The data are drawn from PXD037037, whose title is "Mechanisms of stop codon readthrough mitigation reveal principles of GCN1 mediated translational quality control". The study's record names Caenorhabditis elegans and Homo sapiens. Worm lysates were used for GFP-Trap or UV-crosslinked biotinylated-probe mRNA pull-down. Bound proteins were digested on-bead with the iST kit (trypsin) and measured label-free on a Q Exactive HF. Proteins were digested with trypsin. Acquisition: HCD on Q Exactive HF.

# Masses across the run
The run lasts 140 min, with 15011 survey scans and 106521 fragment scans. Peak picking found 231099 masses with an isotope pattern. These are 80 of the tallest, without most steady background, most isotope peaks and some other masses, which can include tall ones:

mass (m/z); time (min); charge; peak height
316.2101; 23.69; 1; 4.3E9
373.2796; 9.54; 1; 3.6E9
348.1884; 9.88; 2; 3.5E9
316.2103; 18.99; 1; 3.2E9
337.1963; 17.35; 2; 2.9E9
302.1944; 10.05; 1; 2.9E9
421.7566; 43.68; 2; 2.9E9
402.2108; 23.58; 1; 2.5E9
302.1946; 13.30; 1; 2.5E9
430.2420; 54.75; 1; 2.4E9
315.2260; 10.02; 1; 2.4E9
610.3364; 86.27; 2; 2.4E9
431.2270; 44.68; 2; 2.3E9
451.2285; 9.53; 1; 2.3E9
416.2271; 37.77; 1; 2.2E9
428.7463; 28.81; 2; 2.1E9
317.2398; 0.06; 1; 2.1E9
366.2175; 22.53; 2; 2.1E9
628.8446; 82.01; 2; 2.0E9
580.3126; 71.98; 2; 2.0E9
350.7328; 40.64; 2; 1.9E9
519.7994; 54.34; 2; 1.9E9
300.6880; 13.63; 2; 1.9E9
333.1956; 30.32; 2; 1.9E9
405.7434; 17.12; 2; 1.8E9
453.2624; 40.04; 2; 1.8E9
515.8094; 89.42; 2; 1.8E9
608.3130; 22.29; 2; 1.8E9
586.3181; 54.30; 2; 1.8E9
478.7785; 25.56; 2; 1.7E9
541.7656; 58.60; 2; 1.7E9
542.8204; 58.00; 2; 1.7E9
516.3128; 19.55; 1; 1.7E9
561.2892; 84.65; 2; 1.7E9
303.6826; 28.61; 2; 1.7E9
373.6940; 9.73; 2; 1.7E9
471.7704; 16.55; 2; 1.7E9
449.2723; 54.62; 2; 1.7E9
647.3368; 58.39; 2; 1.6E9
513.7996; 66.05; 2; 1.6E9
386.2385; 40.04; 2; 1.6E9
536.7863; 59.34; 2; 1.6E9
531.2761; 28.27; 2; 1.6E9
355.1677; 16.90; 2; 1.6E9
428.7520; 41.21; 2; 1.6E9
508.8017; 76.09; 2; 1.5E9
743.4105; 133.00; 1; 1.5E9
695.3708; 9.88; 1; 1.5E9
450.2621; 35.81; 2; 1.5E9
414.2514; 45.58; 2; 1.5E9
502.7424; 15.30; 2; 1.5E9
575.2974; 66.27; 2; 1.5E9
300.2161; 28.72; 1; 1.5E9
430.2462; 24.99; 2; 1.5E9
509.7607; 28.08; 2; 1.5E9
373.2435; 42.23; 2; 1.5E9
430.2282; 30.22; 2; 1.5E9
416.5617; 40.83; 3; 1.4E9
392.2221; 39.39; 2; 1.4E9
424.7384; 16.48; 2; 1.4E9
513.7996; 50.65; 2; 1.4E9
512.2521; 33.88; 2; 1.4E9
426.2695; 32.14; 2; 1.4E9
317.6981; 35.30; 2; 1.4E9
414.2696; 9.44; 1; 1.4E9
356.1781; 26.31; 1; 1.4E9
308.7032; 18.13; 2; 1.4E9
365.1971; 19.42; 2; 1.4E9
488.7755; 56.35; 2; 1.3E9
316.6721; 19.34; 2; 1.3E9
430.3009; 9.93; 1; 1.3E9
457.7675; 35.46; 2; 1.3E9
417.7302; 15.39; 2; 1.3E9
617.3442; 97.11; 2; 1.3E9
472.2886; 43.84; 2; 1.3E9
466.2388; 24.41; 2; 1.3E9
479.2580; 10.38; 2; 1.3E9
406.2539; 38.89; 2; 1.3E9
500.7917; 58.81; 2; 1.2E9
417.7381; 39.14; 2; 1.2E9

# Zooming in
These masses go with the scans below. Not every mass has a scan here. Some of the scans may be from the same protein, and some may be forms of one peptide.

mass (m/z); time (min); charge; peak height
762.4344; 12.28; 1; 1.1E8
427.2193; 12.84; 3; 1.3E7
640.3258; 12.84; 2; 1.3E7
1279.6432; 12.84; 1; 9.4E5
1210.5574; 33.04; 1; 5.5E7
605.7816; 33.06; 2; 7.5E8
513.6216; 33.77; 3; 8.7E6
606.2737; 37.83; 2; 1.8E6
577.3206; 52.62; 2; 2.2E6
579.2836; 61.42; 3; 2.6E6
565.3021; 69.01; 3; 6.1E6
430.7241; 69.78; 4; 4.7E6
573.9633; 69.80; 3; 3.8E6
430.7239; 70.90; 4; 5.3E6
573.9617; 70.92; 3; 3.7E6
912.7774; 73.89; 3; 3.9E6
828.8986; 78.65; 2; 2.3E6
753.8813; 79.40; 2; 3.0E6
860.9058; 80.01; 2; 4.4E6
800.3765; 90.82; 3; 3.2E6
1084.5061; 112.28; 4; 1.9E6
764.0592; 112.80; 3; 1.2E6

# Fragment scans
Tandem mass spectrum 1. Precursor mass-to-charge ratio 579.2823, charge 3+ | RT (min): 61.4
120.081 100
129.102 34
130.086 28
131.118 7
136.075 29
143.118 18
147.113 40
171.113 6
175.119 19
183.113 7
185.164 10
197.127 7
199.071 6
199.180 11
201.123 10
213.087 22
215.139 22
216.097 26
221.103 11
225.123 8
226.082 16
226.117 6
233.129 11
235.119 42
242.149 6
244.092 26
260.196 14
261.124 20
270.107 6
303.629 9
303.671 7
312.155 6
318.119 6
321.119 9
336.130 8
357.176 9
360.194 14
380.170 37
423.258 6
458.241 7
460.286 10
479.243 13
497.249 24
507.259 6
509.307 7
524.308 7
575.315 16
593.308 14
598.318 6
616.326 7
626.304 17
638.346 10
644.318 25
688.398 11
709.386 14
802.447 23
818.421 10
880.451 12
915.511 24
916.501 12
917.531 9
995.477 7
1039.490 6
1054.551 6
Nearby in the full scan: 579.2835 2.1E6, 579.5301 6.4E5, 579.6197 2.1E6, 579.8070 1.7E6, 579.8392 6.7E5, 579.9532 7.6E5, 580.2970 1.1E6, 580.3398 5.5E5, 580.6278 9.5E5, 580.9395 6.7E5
Candidate peptides:
  HPYVFPDGNANTYIK | good, 90%
Source protein: Polypeptide N-acetylgalactosaminyltransferase 14 (GALNT14, Q96FL9, Homo sapiens)
What each peak is:
| m/z | ion |
|---|---|
| 120.081 | immonium F |
| 129.102 | y1-H2O |
| 130.086 | y1-NH3 |
| 136.075 | immonium Y |
| 147.113 | y1 |
| 213.087 | internal PD |
| 216.097 | internal NT |
| 233.129 | internal PY-CO |
| 235.119 | b2 |
| 260.196 | y2 |
| 261.124 | internal PY |
| 270.107 | internal PDG |
| 360.194 | internal PYV |
| 380.170 | b3-H2O |
| 423.258 | y3 |
| 479.243 | b4-H2O |
| 497.249 | b4 |
| 507.259 | internal PYVF |
| 524.308 | y4 |
| 616.326 | a5 |
| 626.304 | b5-H2O |
| 638.346 | y5 |
| 644.318 | b5 |
| 709.386 | y6 |
| 880.451 | y8 |
| 995.477 | y9 |
Further peaks fit a co-eluting peptide: NEINIDTLAR, charge 2, m/z 579.81; its peaks: y1 175.119, b2 244.092, b3 357.176, y4 460.286, y5 575.315, y6 688.398

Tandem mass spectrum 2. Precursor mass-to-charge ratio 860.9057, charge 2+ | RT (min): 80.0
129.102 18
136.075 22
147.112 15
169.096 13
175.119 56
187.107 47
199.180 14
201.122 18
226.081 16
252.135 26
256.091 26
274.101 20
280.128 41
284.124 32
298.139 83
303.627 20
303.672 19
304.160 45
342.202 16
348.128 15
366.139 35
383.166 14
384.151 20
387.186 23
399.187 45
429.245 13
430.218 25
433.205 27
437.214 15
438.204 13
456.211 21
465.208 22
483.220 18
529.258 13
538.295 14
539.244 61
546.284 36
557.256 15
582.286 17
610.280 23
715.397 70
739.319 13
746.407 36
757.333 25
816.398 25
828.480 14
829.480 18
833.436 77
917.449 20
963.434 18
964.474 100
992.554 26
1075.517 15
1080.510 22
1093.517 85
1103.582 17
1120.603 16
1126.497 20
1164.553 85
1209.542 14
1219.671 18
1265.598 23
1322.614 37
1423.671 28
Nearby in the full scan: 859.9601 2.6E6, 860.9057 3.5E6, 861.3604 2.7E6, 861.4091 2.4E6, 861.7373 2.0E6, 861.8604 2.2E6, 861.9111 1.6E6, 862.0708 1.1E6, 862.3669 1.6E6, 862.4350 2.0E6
Candidate peptides:
  KPEN[Deamidated]SAESNTEETKR | speculative, 30%
Source protein: Protein SAAL1 (SAAL1, Q96ER3, Homo sapiens), if the peptide is right
What each peak is:
| m/z | ion |
|---|---|
| 175.119 | y1 |
| 256.091 | internal N[Deamidated]SA-H2O |
| 274.101 | internal N[Deamidated]SA |
| 430.218 | y7-H2O++ |
| 539.244 | b5-H2O |
| 557.256 | b5 |
| 610.280 | b6-H2O |
| 739.319 | b7-H2O |
| 757.333 | b7 |
| 964.474 | y8 |
| 1075.517 | y9-H2O |
| 1093.517 | y9 |
| 1164.553 | y10 |

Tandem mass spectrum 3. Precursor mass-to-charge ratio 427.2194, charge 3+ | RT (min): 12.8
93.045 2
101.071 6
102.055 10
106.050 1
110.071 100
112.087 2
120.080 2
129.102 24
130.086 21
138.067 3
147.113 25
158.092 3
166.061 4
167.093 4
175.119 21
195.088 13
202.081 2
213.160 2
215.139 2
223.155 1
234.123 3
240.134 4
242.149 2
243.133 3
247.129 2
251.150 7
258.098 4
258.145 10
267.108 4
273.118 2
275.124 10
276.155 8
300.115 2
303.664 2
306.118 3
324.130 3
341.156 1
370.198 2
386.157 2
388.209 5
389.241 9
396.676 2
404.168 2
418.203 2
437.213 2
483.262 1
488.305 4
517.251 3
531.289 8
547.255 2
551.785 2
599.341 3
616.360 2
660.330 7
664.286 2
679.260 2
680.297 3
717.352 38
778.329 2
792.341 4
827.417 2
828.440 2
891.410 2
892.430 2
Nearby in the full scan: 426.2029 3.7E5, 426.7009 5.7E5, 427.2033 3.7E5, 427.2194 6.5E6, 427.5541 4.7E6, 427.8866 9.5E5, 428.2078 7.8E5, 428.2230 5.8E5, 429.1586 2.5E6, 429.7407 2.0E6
Candidate peptides:
  IHHEM[Oxidation]QVLEK | firm, 99%
Source protein: Mediator of RNA polymerase II transcription subunit 4 (MED4, Q9NPJ6, Homo sapiens)
What each peak is:
| m/z | ion |
|---|---|
| 101.071 | immonium Q |
| 102.055 | immonium E |
| 110.071 | immonium H |
| 129.102 | y1-H2O |
| 130.086 | y1-NH3 |
| 147.113 | y1 |
| 213.160 | internal VL |
| 215.139 | internal LE-CO |
| 223.155 | a2 |
| 243.133 | internal LE |
| 247.129 | internal HH-CO |
| 251.150 | b2 |
| 258.145 | y2-H2O |
| 267.108 | internal HE |
| 275.124 | internal HH |
| 276.155 | y2 |
| 370.198 | b3-H2O |
| 386.157 | internal HHE-H2O |
| 388.209 | b3 |
| 389.241 | y3 |
| 396.676 | b6++ |
| 404.168 | internal HHE |
| 488.305 | y4 |
| 517.251 | b4 |
| 599.341 | y5-NH3 |
| 616.360 | y5 |
| 664.286 | b5 |
| 792.341 | b6 |
| 827.417 | b7-CH4SO |
| 828.440 | y7-CH4SO |
| 891.410 | b7 |
| 892.430 | y7 |

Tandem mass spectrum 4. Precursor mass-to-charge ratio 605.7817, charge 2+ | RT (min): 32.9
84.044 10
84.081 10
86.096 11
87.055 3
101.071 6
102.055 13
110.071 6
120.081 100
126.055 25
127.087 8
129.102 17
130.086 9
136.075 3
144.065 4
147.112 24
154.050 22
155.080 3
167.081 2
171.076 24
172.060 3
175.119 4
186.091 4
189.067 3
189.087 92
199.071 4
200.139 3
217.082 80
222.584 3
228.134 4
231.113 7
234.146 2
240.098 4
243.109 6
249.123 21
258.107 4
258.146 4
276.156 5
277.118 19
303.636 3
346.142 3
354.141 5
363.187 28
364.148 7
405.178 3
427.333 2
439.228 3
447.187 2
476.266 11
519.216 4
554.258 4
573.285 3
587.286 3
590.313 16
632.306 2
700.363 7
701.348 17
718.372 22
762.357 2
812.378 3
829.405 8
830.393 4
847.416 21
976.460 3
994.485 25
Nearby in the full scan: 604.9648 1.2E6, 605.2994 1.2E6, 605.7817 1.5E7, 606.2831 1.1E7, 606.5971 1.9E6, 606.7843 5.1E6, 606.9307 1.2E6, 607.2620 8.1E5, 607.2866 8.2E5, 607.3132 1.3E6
Candidate peptides:
  SEFEQNLSEK | firm, 99%
Source protein: MICOS complex subunit MIC60 (IMMT, Q16891, Homo sapiens)
What each peak is:
| m/z | ion |
|---|---|
| 84.044 | immonium E-H2O |
| 84.081 | immonium K-NH3 |
| 86.096 | immonium L/I |
| 87.055 | immonium N |
| 101.071 | immonium Q |
| 102.055 | immonium E |
| 120.081 | immonium F |
| 129.102 | y1-H2O |
| 130.086 | y1-NH3 |
| 147.112 | y1 |
| 189.087 | a2 |
| 199.071 | b2-H2O |
| 200.139 | internal NL-CO |
| 217.082 | b2 |
| 228.134 | internal NL |
| 240.098 | internal EQ-H2O |
| 243.109 | internal QN |
| 249.123 | internal EF-CO |
| 258.107 | internal EQ |
| 258.146 | y2-H2O |
| 276.156 | y2 |
| 277.118 | internal EF |
| 346.142 | b3-H2O |
| 363.187 | y3 |
| 364.148 | b3 |
| 405.178 | internal FEQ |
| 476.266 | y4 |
| 519.216 | internal FEQN |
| 573.285 | y5-NH3 |
| 590.313 | y5 |
| 700.363 | y6-H2O |
| 701.348 | y6-NH3 |
| 718.372 | y6 |
| 829.405 | y7-H2O |
| 830.393 | y7-NH3 |
| 847.416 | y7 |
| 994.485 | y8 |

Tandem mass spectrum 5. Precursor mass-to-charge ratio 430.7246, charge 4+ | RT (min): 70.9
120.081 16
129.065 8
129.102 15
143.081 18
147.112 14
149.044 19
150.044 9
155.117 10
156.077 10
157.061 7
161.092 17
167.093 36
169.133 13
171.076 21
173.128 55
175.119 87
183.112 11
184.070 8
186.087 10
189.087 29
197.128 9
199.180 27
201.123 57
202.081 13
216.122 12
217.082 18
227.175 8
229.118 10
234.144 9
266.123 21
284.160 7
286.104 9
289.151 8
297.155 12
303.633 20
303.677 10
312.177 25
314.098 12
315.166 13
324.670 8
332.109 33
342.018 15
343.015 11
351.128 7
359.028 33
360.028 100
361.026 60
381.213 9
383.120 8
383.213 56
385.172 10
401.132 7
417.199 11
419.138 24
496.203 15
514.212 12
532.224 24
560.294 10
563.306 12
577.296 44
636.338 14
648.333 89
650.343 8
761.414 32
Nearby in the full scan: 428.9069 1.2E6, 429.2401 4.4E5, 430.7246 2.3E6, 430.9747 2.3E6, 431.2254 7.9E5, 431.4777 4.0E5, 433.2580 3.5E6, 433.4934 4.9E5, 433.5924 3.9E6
Candidate peptides:
  LSTDDLNSLIAH[Carbamidomethyl]AHR | good, 90%
Source protein: MICOS complex subunit MIC60 (IMMT, Q16891, Homo sapiens)
What each peak is:
| m/z | ion |
|---|---|
| 173.128 | a2 |
| 175.119 | y1 |
| 183.112 | b2-H2O |
| 201.123 | b2 |
| 284.160 | b3-H2O |
| 289.151 | y4++ |
| 297.155 | internal LNS-H2O |
| 312.177 | y2 |
| 314.098 | internal TDD-H2O |
| 315.166 | internal LNS |
| 324.670 | y5++ |
| 332.109 | internal TDD |
| 381.213 | y6++ |
| 383.213 | y3 |
| 417.199 | b4 |
| 419.138 | internal STDD |
| 514.212 | b5-H2O |
| 532.224 | b5 |
| 577.296 | y4 |
| 648.333 | y5 |
| 761.414 | y6 |

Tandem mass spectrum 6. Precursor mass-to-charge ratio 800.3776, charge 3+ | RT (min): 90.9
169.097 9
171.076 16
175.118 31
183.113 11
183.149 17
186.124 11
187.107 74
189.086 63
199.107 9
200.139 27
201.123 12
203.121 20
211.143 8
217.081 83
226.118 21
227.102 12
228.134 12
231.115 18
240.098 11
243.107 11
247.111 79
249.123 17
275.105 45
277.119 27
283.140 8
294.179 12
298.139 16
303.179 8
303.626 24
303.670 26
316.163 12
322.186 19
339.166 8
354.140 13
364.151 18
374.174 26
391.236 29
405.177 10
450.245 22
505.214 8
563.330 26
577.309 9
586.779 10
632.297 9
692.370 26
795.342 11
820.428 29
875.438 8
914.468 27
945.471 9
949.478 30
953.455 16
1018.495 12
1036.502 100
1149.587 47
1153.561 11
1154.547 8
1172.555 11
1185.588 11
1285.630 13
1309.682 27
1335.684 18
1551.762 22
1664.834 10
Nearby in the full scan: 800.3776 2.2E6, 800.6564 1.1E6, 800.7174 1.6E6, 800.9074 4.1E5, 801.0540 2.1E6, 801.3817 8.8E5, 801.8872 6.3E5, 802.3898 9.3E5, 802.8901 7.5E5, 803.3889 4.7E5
Compared with scan 4, the neutral mass is about 1188.56 Da heavier. Recurring here: that scan's b2 and b3. Moved by the same mass: scan 4's y1 to 1335.684 (y10 here), y3 to 1551.762 (y12 here), y4 to 1664.834 (y13 here).
Candidate peptides:
  SEFEQNLSEK[Carboxymethyl]LSEQELQFR | fair, 75%
Source protein: MICOS complex subunit MIC60 (IMMT, Q16891, Homo sapiens), if the peptide is right
What each peak is:
| m/z | ion |
|---|---|
| 175.118 | y1 |
| 183.113 | internal LS-H2O |
| 189.086 | a2 |
| 200.139 | internal NL-CO |
| 201.123 | internal LS |
| 217.081 | b2 |
| 228.134 | internal NL |
| 243.107 | internal QN |
| 249.123 | internal EF-CO |
| 277.119 | internal EF |
| 322.186 | y2 |
| 364.151 | b3 |
| 405.177 | internal FEQ |
| 450.245 | y3 |
| 563.330 | y4 |
| 692.370 | y5 |
| 820.428 | y6 |
| 945.471 | y15-NH3++ |
| 949.478 | y7 |
| 1018.495 | y16++ |
| 1036.502 | y8 |
| 1149.587 | y9 |
| 1335.684 | y10 |
| 1551.762 | y12 |
| 1664.834 | y13 |

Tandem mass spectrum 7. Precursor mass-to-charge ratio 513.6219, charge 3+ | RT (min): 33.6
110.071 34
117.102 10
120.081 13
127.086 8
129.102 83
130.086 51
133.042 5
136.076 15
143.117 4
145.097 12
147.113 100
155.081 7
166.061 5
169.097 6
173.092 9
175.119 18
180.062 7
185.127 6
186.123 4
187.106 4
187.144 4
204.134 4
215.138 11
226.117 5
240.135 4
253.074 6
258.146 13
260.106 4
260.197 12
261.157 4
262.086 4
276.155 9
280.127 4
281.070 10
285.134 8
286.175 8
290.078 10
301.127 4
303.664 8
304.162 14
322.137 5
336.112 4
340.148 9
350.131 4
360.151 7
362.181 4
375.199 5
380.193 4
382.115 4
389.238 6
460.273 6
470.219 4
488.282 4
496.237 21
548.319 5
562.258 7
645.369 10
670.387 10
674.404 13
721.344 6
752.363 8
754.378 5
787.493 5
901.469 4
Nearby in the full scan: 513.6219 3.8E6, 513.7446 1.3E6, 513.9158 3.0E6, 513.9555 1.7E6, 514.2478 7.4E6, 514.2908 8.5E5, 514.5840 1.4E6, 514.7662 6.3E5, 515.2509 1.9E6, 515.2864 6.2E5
Candidate peptides:
  ATEK[Carbamidomethyl]QHITLALEK | tentative, 60%
  ATEKQH[Carbamidomethyl]ITLALEK | speculative, 15%
Source protein: MICOS complex subunit MIC60 (IMMT, Q16891, Homo sapiens), if the peptide is right
What each peak is (best match):
| m/z | ion |
|---|---|
| 110.071 | immonium H |
| 129.102 | y1-H2O |
| 130.086 | y1-NH3 |
| 145.097 | a2 |
| 147.113 | y1 |
| 155.081 | b2-H2O |
| 173.092 | b2 |
| 258.146 | y2-H2O |
| 276.155 | y2 |
| 286.175 | internal TLA |
| 389.238 | y3 |
| 460.273 | y4 |
| 470.219 | b4-NH3 |
| 674.404 | y6 |
| 752.363 | b6 |
| 787.493 | y7 |

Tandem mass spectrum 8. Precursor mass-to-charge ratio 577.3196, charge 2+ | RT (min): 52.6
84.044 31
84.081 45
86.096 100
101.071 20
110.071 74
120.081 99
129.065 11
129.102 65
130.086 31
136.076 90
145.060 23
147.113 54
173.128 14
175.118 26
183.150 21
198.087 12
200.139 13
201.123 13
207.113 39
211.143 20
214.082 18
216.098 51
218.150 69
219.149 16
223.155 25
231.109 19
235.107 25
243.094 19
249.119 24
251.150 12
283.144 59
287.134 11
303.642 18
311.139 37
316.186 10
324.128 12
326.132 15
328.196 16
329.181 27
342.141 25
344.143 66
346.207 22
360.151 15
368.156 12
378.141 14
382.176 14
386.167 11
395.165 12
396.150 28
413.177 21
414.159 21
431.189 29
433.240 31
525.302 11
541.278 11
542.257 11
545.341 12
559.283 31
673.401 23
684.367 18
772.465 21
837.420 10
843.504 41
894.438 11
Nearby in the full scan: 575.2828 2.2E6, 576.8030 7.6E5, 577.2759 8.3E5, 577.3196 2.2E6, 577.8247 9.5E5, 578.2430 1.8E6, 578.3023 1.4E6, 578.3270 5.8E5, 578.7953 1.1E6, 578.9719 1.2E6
Candidate peptides:
  FYAVQK[Carboxymethyl]LAR | tentative, 60%
Source protein: MICOS complex subunit MIC60 (IMMT, Q16891, Homo sapiens), if the peptide is right
What each peak is:
| m/z | ion |
|---|---|
| 84.044 | immonium Q-NH3 |
| 86.096 | immonium L/I |
| 101.071 | immonium Q |
| 120.081 | immonium F |
| 136.076 | immonium Y |
| 175.118 | y1 |
| 283.144 | a2 |
| 311.139 | b2 |
| 382.176 | b3 |
| 545.341 | y4 |
| 673.401 | y5 |
| 772.465 | y6 |
| 843.504 | y7 |

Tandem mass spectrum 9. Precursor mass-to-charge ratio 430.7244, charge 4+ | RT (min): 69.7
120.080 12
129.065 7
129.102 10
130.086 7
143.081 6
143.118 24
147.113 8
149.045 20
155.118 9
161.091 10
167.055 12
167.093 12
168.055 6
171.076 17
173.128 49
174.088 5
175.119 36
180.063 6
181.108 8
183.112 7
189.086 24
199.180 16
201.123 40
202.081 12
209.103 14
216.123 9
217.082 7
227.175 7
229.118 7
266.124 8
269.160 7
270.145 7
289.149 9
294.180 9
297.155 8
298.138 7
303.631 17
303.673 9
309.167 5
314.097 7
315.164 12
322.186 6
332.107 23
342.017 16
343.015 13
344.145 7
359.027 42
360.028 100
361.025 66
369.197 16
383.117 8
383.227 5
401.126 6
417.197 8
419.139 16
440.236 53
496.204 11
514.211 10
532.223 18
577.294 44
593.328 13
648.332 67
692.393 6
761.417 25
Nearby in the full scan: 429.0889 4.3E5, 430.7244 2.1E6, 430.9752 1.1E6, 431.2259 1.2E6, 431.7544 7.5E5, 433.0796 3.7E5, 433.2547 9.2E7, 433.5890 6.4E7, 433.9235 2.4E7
Same precursor as scan 5. A modification may sit on another residue here, which would move the fragments between the two sites. Recurring here: scan 5's b2, b4, b5, y1, y4, y4++, y5 and y6.
Candidate peptides:
  LSTDDLNSLIAHAH[Carbamidomethyl]R | good, 90%
Source protein: MICOS complex subunit MIC60 (IMMT, Q16891, Homo sapiens)
What each peak is:
| m/z | ion |
|---|---|
| 173.128 | a2 |
| 175.119 | y1 |
| 183.112 | b2-H2O |
| 201.123 | b2 |
| 289.149 | y4++ |
| 297.155 | internal LNS-H2O |
| 314.097 | internal TDD-H2O |
| 315.164 | internal LNS |
| 322.186 | internal IAH |
| 332.107 | internal TDD |
| 344.145 | internal DDL |
| 369.197 | y2 |
| 417.197 | b4 |
| 419.139 | internal STDD |
| 440.236 | y3 |
| 514.211 | b5-H2O |
| 532.223 | b5 |
| 577.294 | y4 |
| 648.332 | y5 |
| 761.417 | y6 |

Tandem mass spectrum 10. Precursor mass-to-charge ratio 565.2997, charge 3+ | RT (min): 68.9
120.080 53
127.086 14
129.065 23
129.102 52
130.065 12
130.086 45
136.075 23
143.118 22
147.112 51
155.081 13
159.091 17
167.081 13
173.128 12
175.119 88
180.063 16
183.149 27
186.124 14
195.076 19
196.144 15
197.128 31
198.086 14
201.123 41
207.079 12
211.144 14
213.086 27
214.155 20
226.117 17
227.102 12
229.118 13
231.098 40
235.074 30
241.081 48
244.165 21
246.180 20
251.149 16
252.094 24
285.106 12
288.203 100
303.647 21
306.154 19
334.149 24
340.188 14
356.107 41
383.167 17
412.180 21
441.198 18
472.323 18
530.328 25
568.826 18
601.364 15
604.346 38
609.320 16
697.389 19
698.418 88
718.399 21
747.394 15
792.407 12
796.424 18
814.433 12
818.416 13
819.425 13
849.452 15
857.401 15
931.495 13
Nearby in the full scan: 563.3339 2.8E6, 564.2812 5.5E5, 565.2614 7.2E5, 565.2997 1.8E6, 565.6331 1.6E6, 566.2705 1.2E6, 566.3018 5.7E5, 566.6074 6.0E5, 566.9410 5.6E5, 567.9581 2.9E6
Candidate peptides:
  EEDLAALRHEIELR | firm, 99%
Source protein: Dynamin-like GTPase OPA1, mitochondrial (OPA1, O60313, Homo sapiens)
What each peak is:
| m/z | ion |
|---|---|
| 175.119 | y1 |
| 231.098 | a2 |
| 241.081 | b2-H2O |
| 288.203 | y2 |
| 356.107 | b3-H2O |
| 530.328 | y4 |
| 568.826 | y9++ |
| 604.346 | y10++ |
| 718.399 | y12++ |
| 796.424 | y6 |

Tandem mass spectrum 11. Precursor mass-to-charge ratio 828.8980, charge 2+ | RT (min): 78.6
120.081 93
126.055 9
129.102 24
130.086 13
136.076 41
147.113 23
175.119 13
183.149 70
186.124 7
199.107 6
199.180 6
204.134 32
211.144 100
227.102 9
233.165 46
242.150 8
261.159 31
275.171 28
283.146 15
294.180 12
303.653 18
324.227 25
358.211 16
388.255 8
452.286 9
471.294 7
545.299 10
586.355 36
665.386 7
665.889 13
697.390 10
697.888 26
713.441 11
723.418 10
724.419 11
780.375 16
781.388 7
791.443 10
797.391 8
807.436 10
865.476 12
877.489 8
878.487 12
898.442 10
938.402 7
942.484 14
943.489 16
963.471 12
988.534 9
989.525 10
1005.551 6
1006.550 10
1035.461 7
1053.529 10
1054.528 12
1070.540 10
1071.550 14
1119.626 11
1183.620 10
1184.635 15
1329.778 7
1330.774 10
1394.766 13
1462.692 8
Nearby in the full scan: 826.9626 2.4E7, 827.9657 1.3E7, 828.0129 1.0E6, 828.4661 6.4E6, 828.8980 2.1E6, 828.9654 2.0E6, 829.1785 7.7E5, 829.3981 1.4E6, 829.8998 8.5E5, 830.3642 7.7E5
Candidate peptides:
  PPPELC[Carbamidomethyl]PEDINTFK | fair, 70%
Source protein: MICOS complex subunit MIC60 (IMMT, Q16891, Homo sapiens), if the peptide is right
What each peak is:
| m/z | ion |
|---|---|
| 120.081 | immonium F |
| 129.102 | y1-H2O |
| 130.086 | y1-NH3 |
| 147.113 | y1 |
| 294.180 | y2 |
| 780.375 | y13++ |
| 963.471 | y8 |
| 1035.461 | b9 |
| 1462.692 | y12 |

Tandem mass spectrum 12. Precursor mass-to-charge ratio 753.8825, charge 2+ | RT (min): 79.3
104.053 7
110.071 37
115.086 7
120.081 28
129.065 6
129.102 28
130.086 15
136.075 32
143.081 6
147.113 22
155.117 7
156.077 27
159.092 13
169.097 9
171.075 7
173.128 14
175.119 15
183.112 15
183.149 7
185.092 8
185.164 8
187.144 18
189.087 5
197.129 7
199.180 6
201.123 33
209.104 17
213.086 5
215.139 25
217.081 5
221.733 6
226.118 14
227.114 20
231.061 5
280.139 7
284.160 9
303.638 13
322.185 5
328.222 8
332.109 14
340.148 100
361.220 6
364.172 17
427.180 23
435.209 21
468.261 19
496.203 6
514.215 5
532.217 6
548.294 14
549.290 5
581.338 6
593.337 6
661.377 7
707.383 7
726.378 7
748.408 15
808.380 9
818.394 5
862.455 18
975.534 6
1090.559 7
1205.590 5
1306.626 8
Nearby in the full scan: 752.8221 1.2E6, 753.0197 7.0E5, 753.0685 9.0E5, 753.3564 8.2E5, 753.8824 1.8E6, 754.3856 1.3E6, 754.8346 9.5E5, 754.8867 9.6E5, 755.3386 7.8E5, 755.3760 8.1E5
Against scan 9, this peptide measures about 213.12 Da lighter. Shared peaks include scan 9's b2. Shifted by that mass: that scan's y2 to 156.077 (y1 here), y3 to 227.114 (y2 here), y4 to 364.172 (y3 here), y5 to 435.209 (y4 here), y6 to 548.294 (y5 here).
Candidate peptides:
  LSTDDLNSLIAHAH | firm, 99%
Source protein: MICOS complex subunit MIC60 (IMMT, Q16891, Homo sapiens)
What each peak is:
| m/z | ion |
|---|---|
| 110.071 | immonium H |
| 156.077 | y1 |
| 173.128 | a2 |
| 183.112 | b2-H2O |
| 201.123 | b2 |
| 209.104 | y2-H2O |
| 227.114 | y2 |
| 280.139 | internal AHA |
| 284.160 | b3-H2O |
| 322.185 | internal IAH |
| 332.109 | internal TDD |
| 364.172 | y3 |
| 435.209 | y4 |
| 514.215 | b5-H2O |
| 548.294 | y5 |
| 661.377 | y6 |
| 748.408 | y7 |
| 862.455 | y8 |
| 975.534 | y9 |
| 1090.559 | y10 |
| 1205.590 | y11 |
| 1306.626 | y12 |

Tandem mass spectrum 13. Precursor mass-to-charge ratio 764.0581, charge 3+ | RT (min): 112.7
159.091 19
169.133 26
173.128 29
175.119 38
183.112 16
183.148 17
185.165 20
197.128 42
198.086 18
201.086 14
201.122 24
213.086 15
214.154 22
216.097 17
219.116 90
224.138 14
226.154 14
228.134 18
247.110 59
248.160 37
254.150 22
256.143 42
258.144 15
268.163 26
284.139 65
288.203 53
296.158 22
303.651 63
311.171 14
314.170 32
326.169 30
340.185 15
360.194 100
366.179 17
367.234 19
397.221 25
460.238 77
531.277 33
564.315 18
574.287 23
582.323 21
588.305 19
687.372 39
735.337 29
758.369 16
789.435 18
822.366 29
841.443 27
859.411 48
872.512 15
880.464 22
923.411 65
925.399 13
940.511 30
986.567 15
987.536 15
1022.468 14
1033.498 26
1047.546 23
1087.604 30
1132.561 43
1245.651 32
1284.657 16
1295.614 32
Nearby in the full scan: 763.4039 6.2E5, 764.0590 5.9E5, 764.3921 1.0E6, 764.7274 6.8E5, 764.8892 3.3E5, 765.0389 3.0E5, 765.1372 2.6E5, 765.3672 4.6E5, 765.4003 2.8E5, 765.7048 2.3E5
Candidate peptides:
  M[Oxidation]VLVDLPGVINTVTSGM[Oxidation]APDTK | firm, 99%
Source protein: Dynamin-like GTPase OPA1, mitochondrial (OPA1, O60313, Homo sapiens)
What each peak is:
| m/z | ion |
|---|---|
| 183.112 | b2-CH4SO |
| 219.116 | a2 |
| 247.110 | b2 |
| 248.160 | y2 |
| 254.150 | internal PGV |
| 268.163 | internal LPG |
| 326.169 | internal DLP |
| 360.194 | b3 |
| 367.234 | internal LPGV |
| 460.238 | y4 |
| 531.277 | y5 |
| 574.287 | b5 |
| 582.323 | internal PGVINT |
| 687.372 | b6 |
| 735.337 | y7 |
| 758.369 | y8-CH4SO |
| 822.366 | y8 |
| 841.443 | b8 |
| 859.411 | y9-CH4SO |
| 923.411 | y9 |
| 940.511 | b9 |
| 1022.468 | y10 |

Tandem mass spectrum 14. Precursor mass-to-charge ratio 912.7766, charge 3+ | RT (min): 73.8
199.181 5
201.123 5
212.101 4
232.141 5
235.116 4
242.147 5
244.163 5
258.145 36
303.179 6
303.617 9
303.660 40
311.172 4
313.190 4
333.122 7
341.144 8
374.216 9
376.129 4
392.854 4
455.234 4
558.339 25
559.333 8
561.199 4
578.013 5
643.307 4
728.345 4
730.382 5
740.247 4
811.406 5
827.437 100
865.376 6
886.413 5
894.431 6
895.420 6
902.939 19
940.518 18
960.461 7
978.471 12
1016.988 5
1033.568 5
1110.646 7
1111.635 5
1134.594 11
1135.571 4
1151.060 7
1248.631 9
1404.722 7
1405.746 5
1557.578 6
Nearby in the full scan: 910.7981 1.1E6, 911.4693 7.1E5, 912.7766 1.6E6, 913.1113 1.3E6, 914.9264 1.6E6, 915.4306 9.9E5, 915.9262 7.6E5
Candidate peptides:
  SGLLGQM[Oxidation]NNPSTN[Deamidated]GVNGHLPGDALAAGR at M+1 | good, 85%
Source protein: Mediator of RNA polymerase II transcription subunit 4 (MED4, Q9NPJ6, Homo sapiens)
What each peak is:
| m/z | ion |
|---|---|
| 212.101 | internal NP |
| 232.141 | y2 |
| 258.145 | b3 |
| 303.179 | y3 |
| 333.122 | internal GQM[Oxidation] |
| 341.144 | internal PGDA |
| 374.216 | y4 |
| 376.129 | internal M[Oxidation]NN |
| 558.339 | y6 |
| 730.382 | y8 |
| 827.437 | y9 |
| 894.431 | y19-NH3++ |
| 902.939 | y19++ |
| 940.518 | y10 |
| 1016.988 | y21++ |
| 1134.594 | y12 |
| 1248.631 | y13 |
| 1404.722 | y15 |

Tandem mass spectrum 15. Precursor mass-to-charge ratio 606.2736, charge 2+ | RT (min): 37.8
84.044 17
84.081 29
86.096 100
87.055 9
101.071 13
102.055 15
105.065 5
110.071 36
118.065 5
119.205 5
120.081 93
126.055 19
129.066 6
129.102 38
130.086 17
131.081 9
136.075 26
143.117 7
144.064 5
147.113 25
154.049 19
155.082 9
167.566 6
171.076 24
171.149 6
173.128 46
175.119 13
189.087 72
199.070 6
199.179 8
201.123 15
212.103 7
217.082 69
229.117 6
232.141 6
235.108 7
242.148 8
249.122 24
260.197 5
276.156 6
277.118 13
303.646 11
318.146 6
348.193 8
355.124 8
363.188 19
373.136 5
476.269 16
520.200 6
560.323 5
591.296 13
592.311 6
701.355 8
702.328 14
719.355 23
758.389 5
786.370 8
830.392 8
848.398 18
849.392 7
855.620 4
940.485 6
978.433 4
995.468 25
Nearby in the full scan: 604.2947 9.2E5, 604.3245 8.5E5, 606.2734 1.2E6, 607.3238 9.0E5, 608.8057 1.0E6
Against scan 4, this peptide measures about 0.98 Da heavier. The peaks in common include that scan's b2, y1, y2, y3 and y4. Shifted by that mass: that scan's y5 to 591.296, y6 to 719.355, y7 to 848.398, y8 to 995.468.
Candidate peptides:
  SEFEQN[Deamidated]LSEK | firm, 99%
Source protein: MICOS complex subunit MIC60 (IMMT, Q16891, Homo sapiens)
What each peak is:
| m/z | ion |
|---|---|
| 84.044 | immonium E-H2O |
| 84.081 | immonium K-NH3 |
| 86.096 | immonium L/I |
| 101.071 | immonium Q |
| 102.055 | immonium E |
| 120.081 | immonium F |
| 129.102 | y1-H2O |
| 130.086 | y1-NH3 |
| 147.113 | y1 |
| 173.128 | internal LS-CO |
| 189.087 | a2 |
| 199.070 | b2-H2O |
| 201.123 | internal LS |
| 217.082 | b2 |
| 229.117 | internal N[Deamidated]L |
| 249.122 | internal EF-CO |
| 276.156 | y2 |
| 277.118 | internal EF |
| 355.124 | internal EQN[Deamidated]-H2O |
| 363.188 | y3 |
| 373.136 | internal EQN[Deamidated] |
| 476.269 | y4 |
| 520.200 | internal FEQN[Deamidated] |
| 591.296 | y5 |
| 701.355 | y6-H2O |
| 702.328 | y6-NH3 |
| 719.355 | y6 |
| 830.392 | y7-H2O |
| 848.398 | y7 |
| 978.433 | y8-NH3 |
| 995.468 | y8 |

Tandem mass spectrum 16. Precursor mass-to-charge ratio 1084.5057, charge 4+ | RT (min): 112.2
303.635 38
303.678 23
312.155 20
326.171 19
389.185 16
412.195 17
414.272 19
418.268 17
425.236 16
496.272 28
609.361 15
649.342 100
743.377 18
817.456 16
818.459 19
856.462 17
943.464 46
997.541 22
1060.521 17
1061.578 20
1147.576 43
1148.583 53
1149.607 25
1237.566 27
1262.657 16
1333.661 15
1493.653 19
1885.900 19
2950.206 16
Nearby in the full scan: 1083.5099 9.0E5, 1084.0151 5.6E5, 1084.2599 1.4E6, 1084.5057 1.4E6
Candidate peptides:
  LPDVLAPQYPWQSNDMSM[Oxidation]NMLPPNHSSDFLLEPPGHNK at M+2 | speculative, 15%
  LPDVLAPQYPWQSNDM[Oxidation]SMNMLPPNHSSDFLLEPPGHNK at M+2 | speculative, 15%
  LPDVLAPQYPWQSNDMSMNM[Oxidation]LPPNHSSDFLLEPPGHNK at M+2 | speculative, 10%
  LPDVLAPQYPWQSN[Deamidated]DM[Oxidation]SMNMLPPNHSSDFLLEPPGHNK at M+1 | speculative, 10%
Source protein: Mediator of RNA polymerase II transcription subunit 4 (MED4, Q9NPJ6, Homo sapiens), if the peptide is right
What each peak is (best match):
| m/z | ion |
|---|---|
| 312.155 | internal PDV |
| 326.171 | b3 |
| 389.185 | internal PQY |
| 412.195 | internal PWQ |
| 425.236 | b4 |
| 609.361 | b6 |
| 649.342 | y6 |
| 943.464 | y17++ |
| 997.541 | b9 |
| 1262.657 | b11-H2O |

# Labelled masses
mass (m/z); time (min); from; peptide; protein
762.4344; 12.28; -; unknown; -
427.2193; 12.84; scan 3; IHHEM[Oxidation]QVLEK; MED4
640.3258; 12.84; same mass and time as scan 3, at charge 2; IHHEM[Oxidation]QVLEK; MED4
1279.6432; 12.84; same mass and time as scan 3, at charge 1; IHHEM[Oxidation]QVLEK; MED4
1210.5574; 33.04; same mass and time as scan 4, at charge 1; SEFEQNLSEK; IMMT
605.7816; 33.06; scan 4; SEFEQNLSEK; IMMT
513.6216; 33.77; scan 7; ATEK[Carbamidomethyl]QHITLALEK (uncertain); IMMT, if the peptide is right
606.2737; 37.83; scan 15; SEFEQN[Deamidated]LSEK; IMMT
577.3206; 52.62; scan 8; FYAVQK[Carboxymethyl]LAR (uncertain); IMMT, if the peptide is right
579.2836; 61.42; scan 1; HPYVFPDGNANTYIK; GALNT14
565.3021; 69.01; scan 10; EEDLAALRHEIELR; OPA1
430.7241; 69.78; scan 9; LSTDDLNSLIAHAH[Carbamidomethyl]R; IMMT
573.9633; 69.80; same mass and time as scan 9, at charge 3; LSTDDLNSLIAHAH[Carbamidomethyl]R; IMMT
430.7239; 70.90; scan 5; LSTDDLNSLIAH[Carbamidomethyl]AHR; IMMT
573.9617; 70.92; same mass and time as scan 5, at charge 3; LSTDDLNSLIAH[Carbamidomethyl]AHR; IMMT
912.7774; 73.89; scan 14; SGLLGQM[Oxidation]NNPSTN[Deamidated]GVNGHLPGDALAAGR at M+1; MED4
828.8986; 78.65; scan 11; PPPELC[Carbamidomethyl]PEDINTFK (uncertain); IMMT, if the peptide is right
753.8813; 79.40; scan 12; LSTDDLNSLIAHAH; IMMT
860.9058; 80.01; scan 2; KPEN[Deamidated]SAESNTEETKR (only a guess); SAAL1, if the peptide is right
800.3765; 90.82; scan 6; SEFEQNLSEK[Carboxymethyl]LSEQELQFR (uncertain); IMMT, if the peptide is right
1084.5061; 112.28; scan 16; LPDVLAPQYPWQSNDMSM[Oxidation]NMLPPNHSSDFLLEPPGHNK at M+2 (only a guess); MED4, if the peptide is right
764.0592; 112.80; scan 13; M[Oxidation]VLVDLPGVINTVTSGM[Oxidation]APDTK; OPA1

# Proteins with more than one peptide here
- Scans 3 and 14: 2 peptides of Mediator of RNA polymerase II transcription subunit 4 (MED4, Q9NPJ6, Homo sapiens). These scans cover residues 89-98 and 184-211 of its 270 residues. Scan 16 may belong here too.
- Scans 4, 5, 9, 12 and 15: 3 peptides of MICOS complex subunit MIC60 (IMMT, Q16891, Homo sapiens). These scans cover residues 396-410 and 507-516 of its 758 residues. Scans 6, 7, 8 and 11 may belong here too.
- Scans 10 and 13: 2 peptides of Dynamin-like GTPase OPA1, mitochondrial (OPA1, O60313, Homo sapiens). These scans cover residues 353-366 and 394-415 of its 960 residues.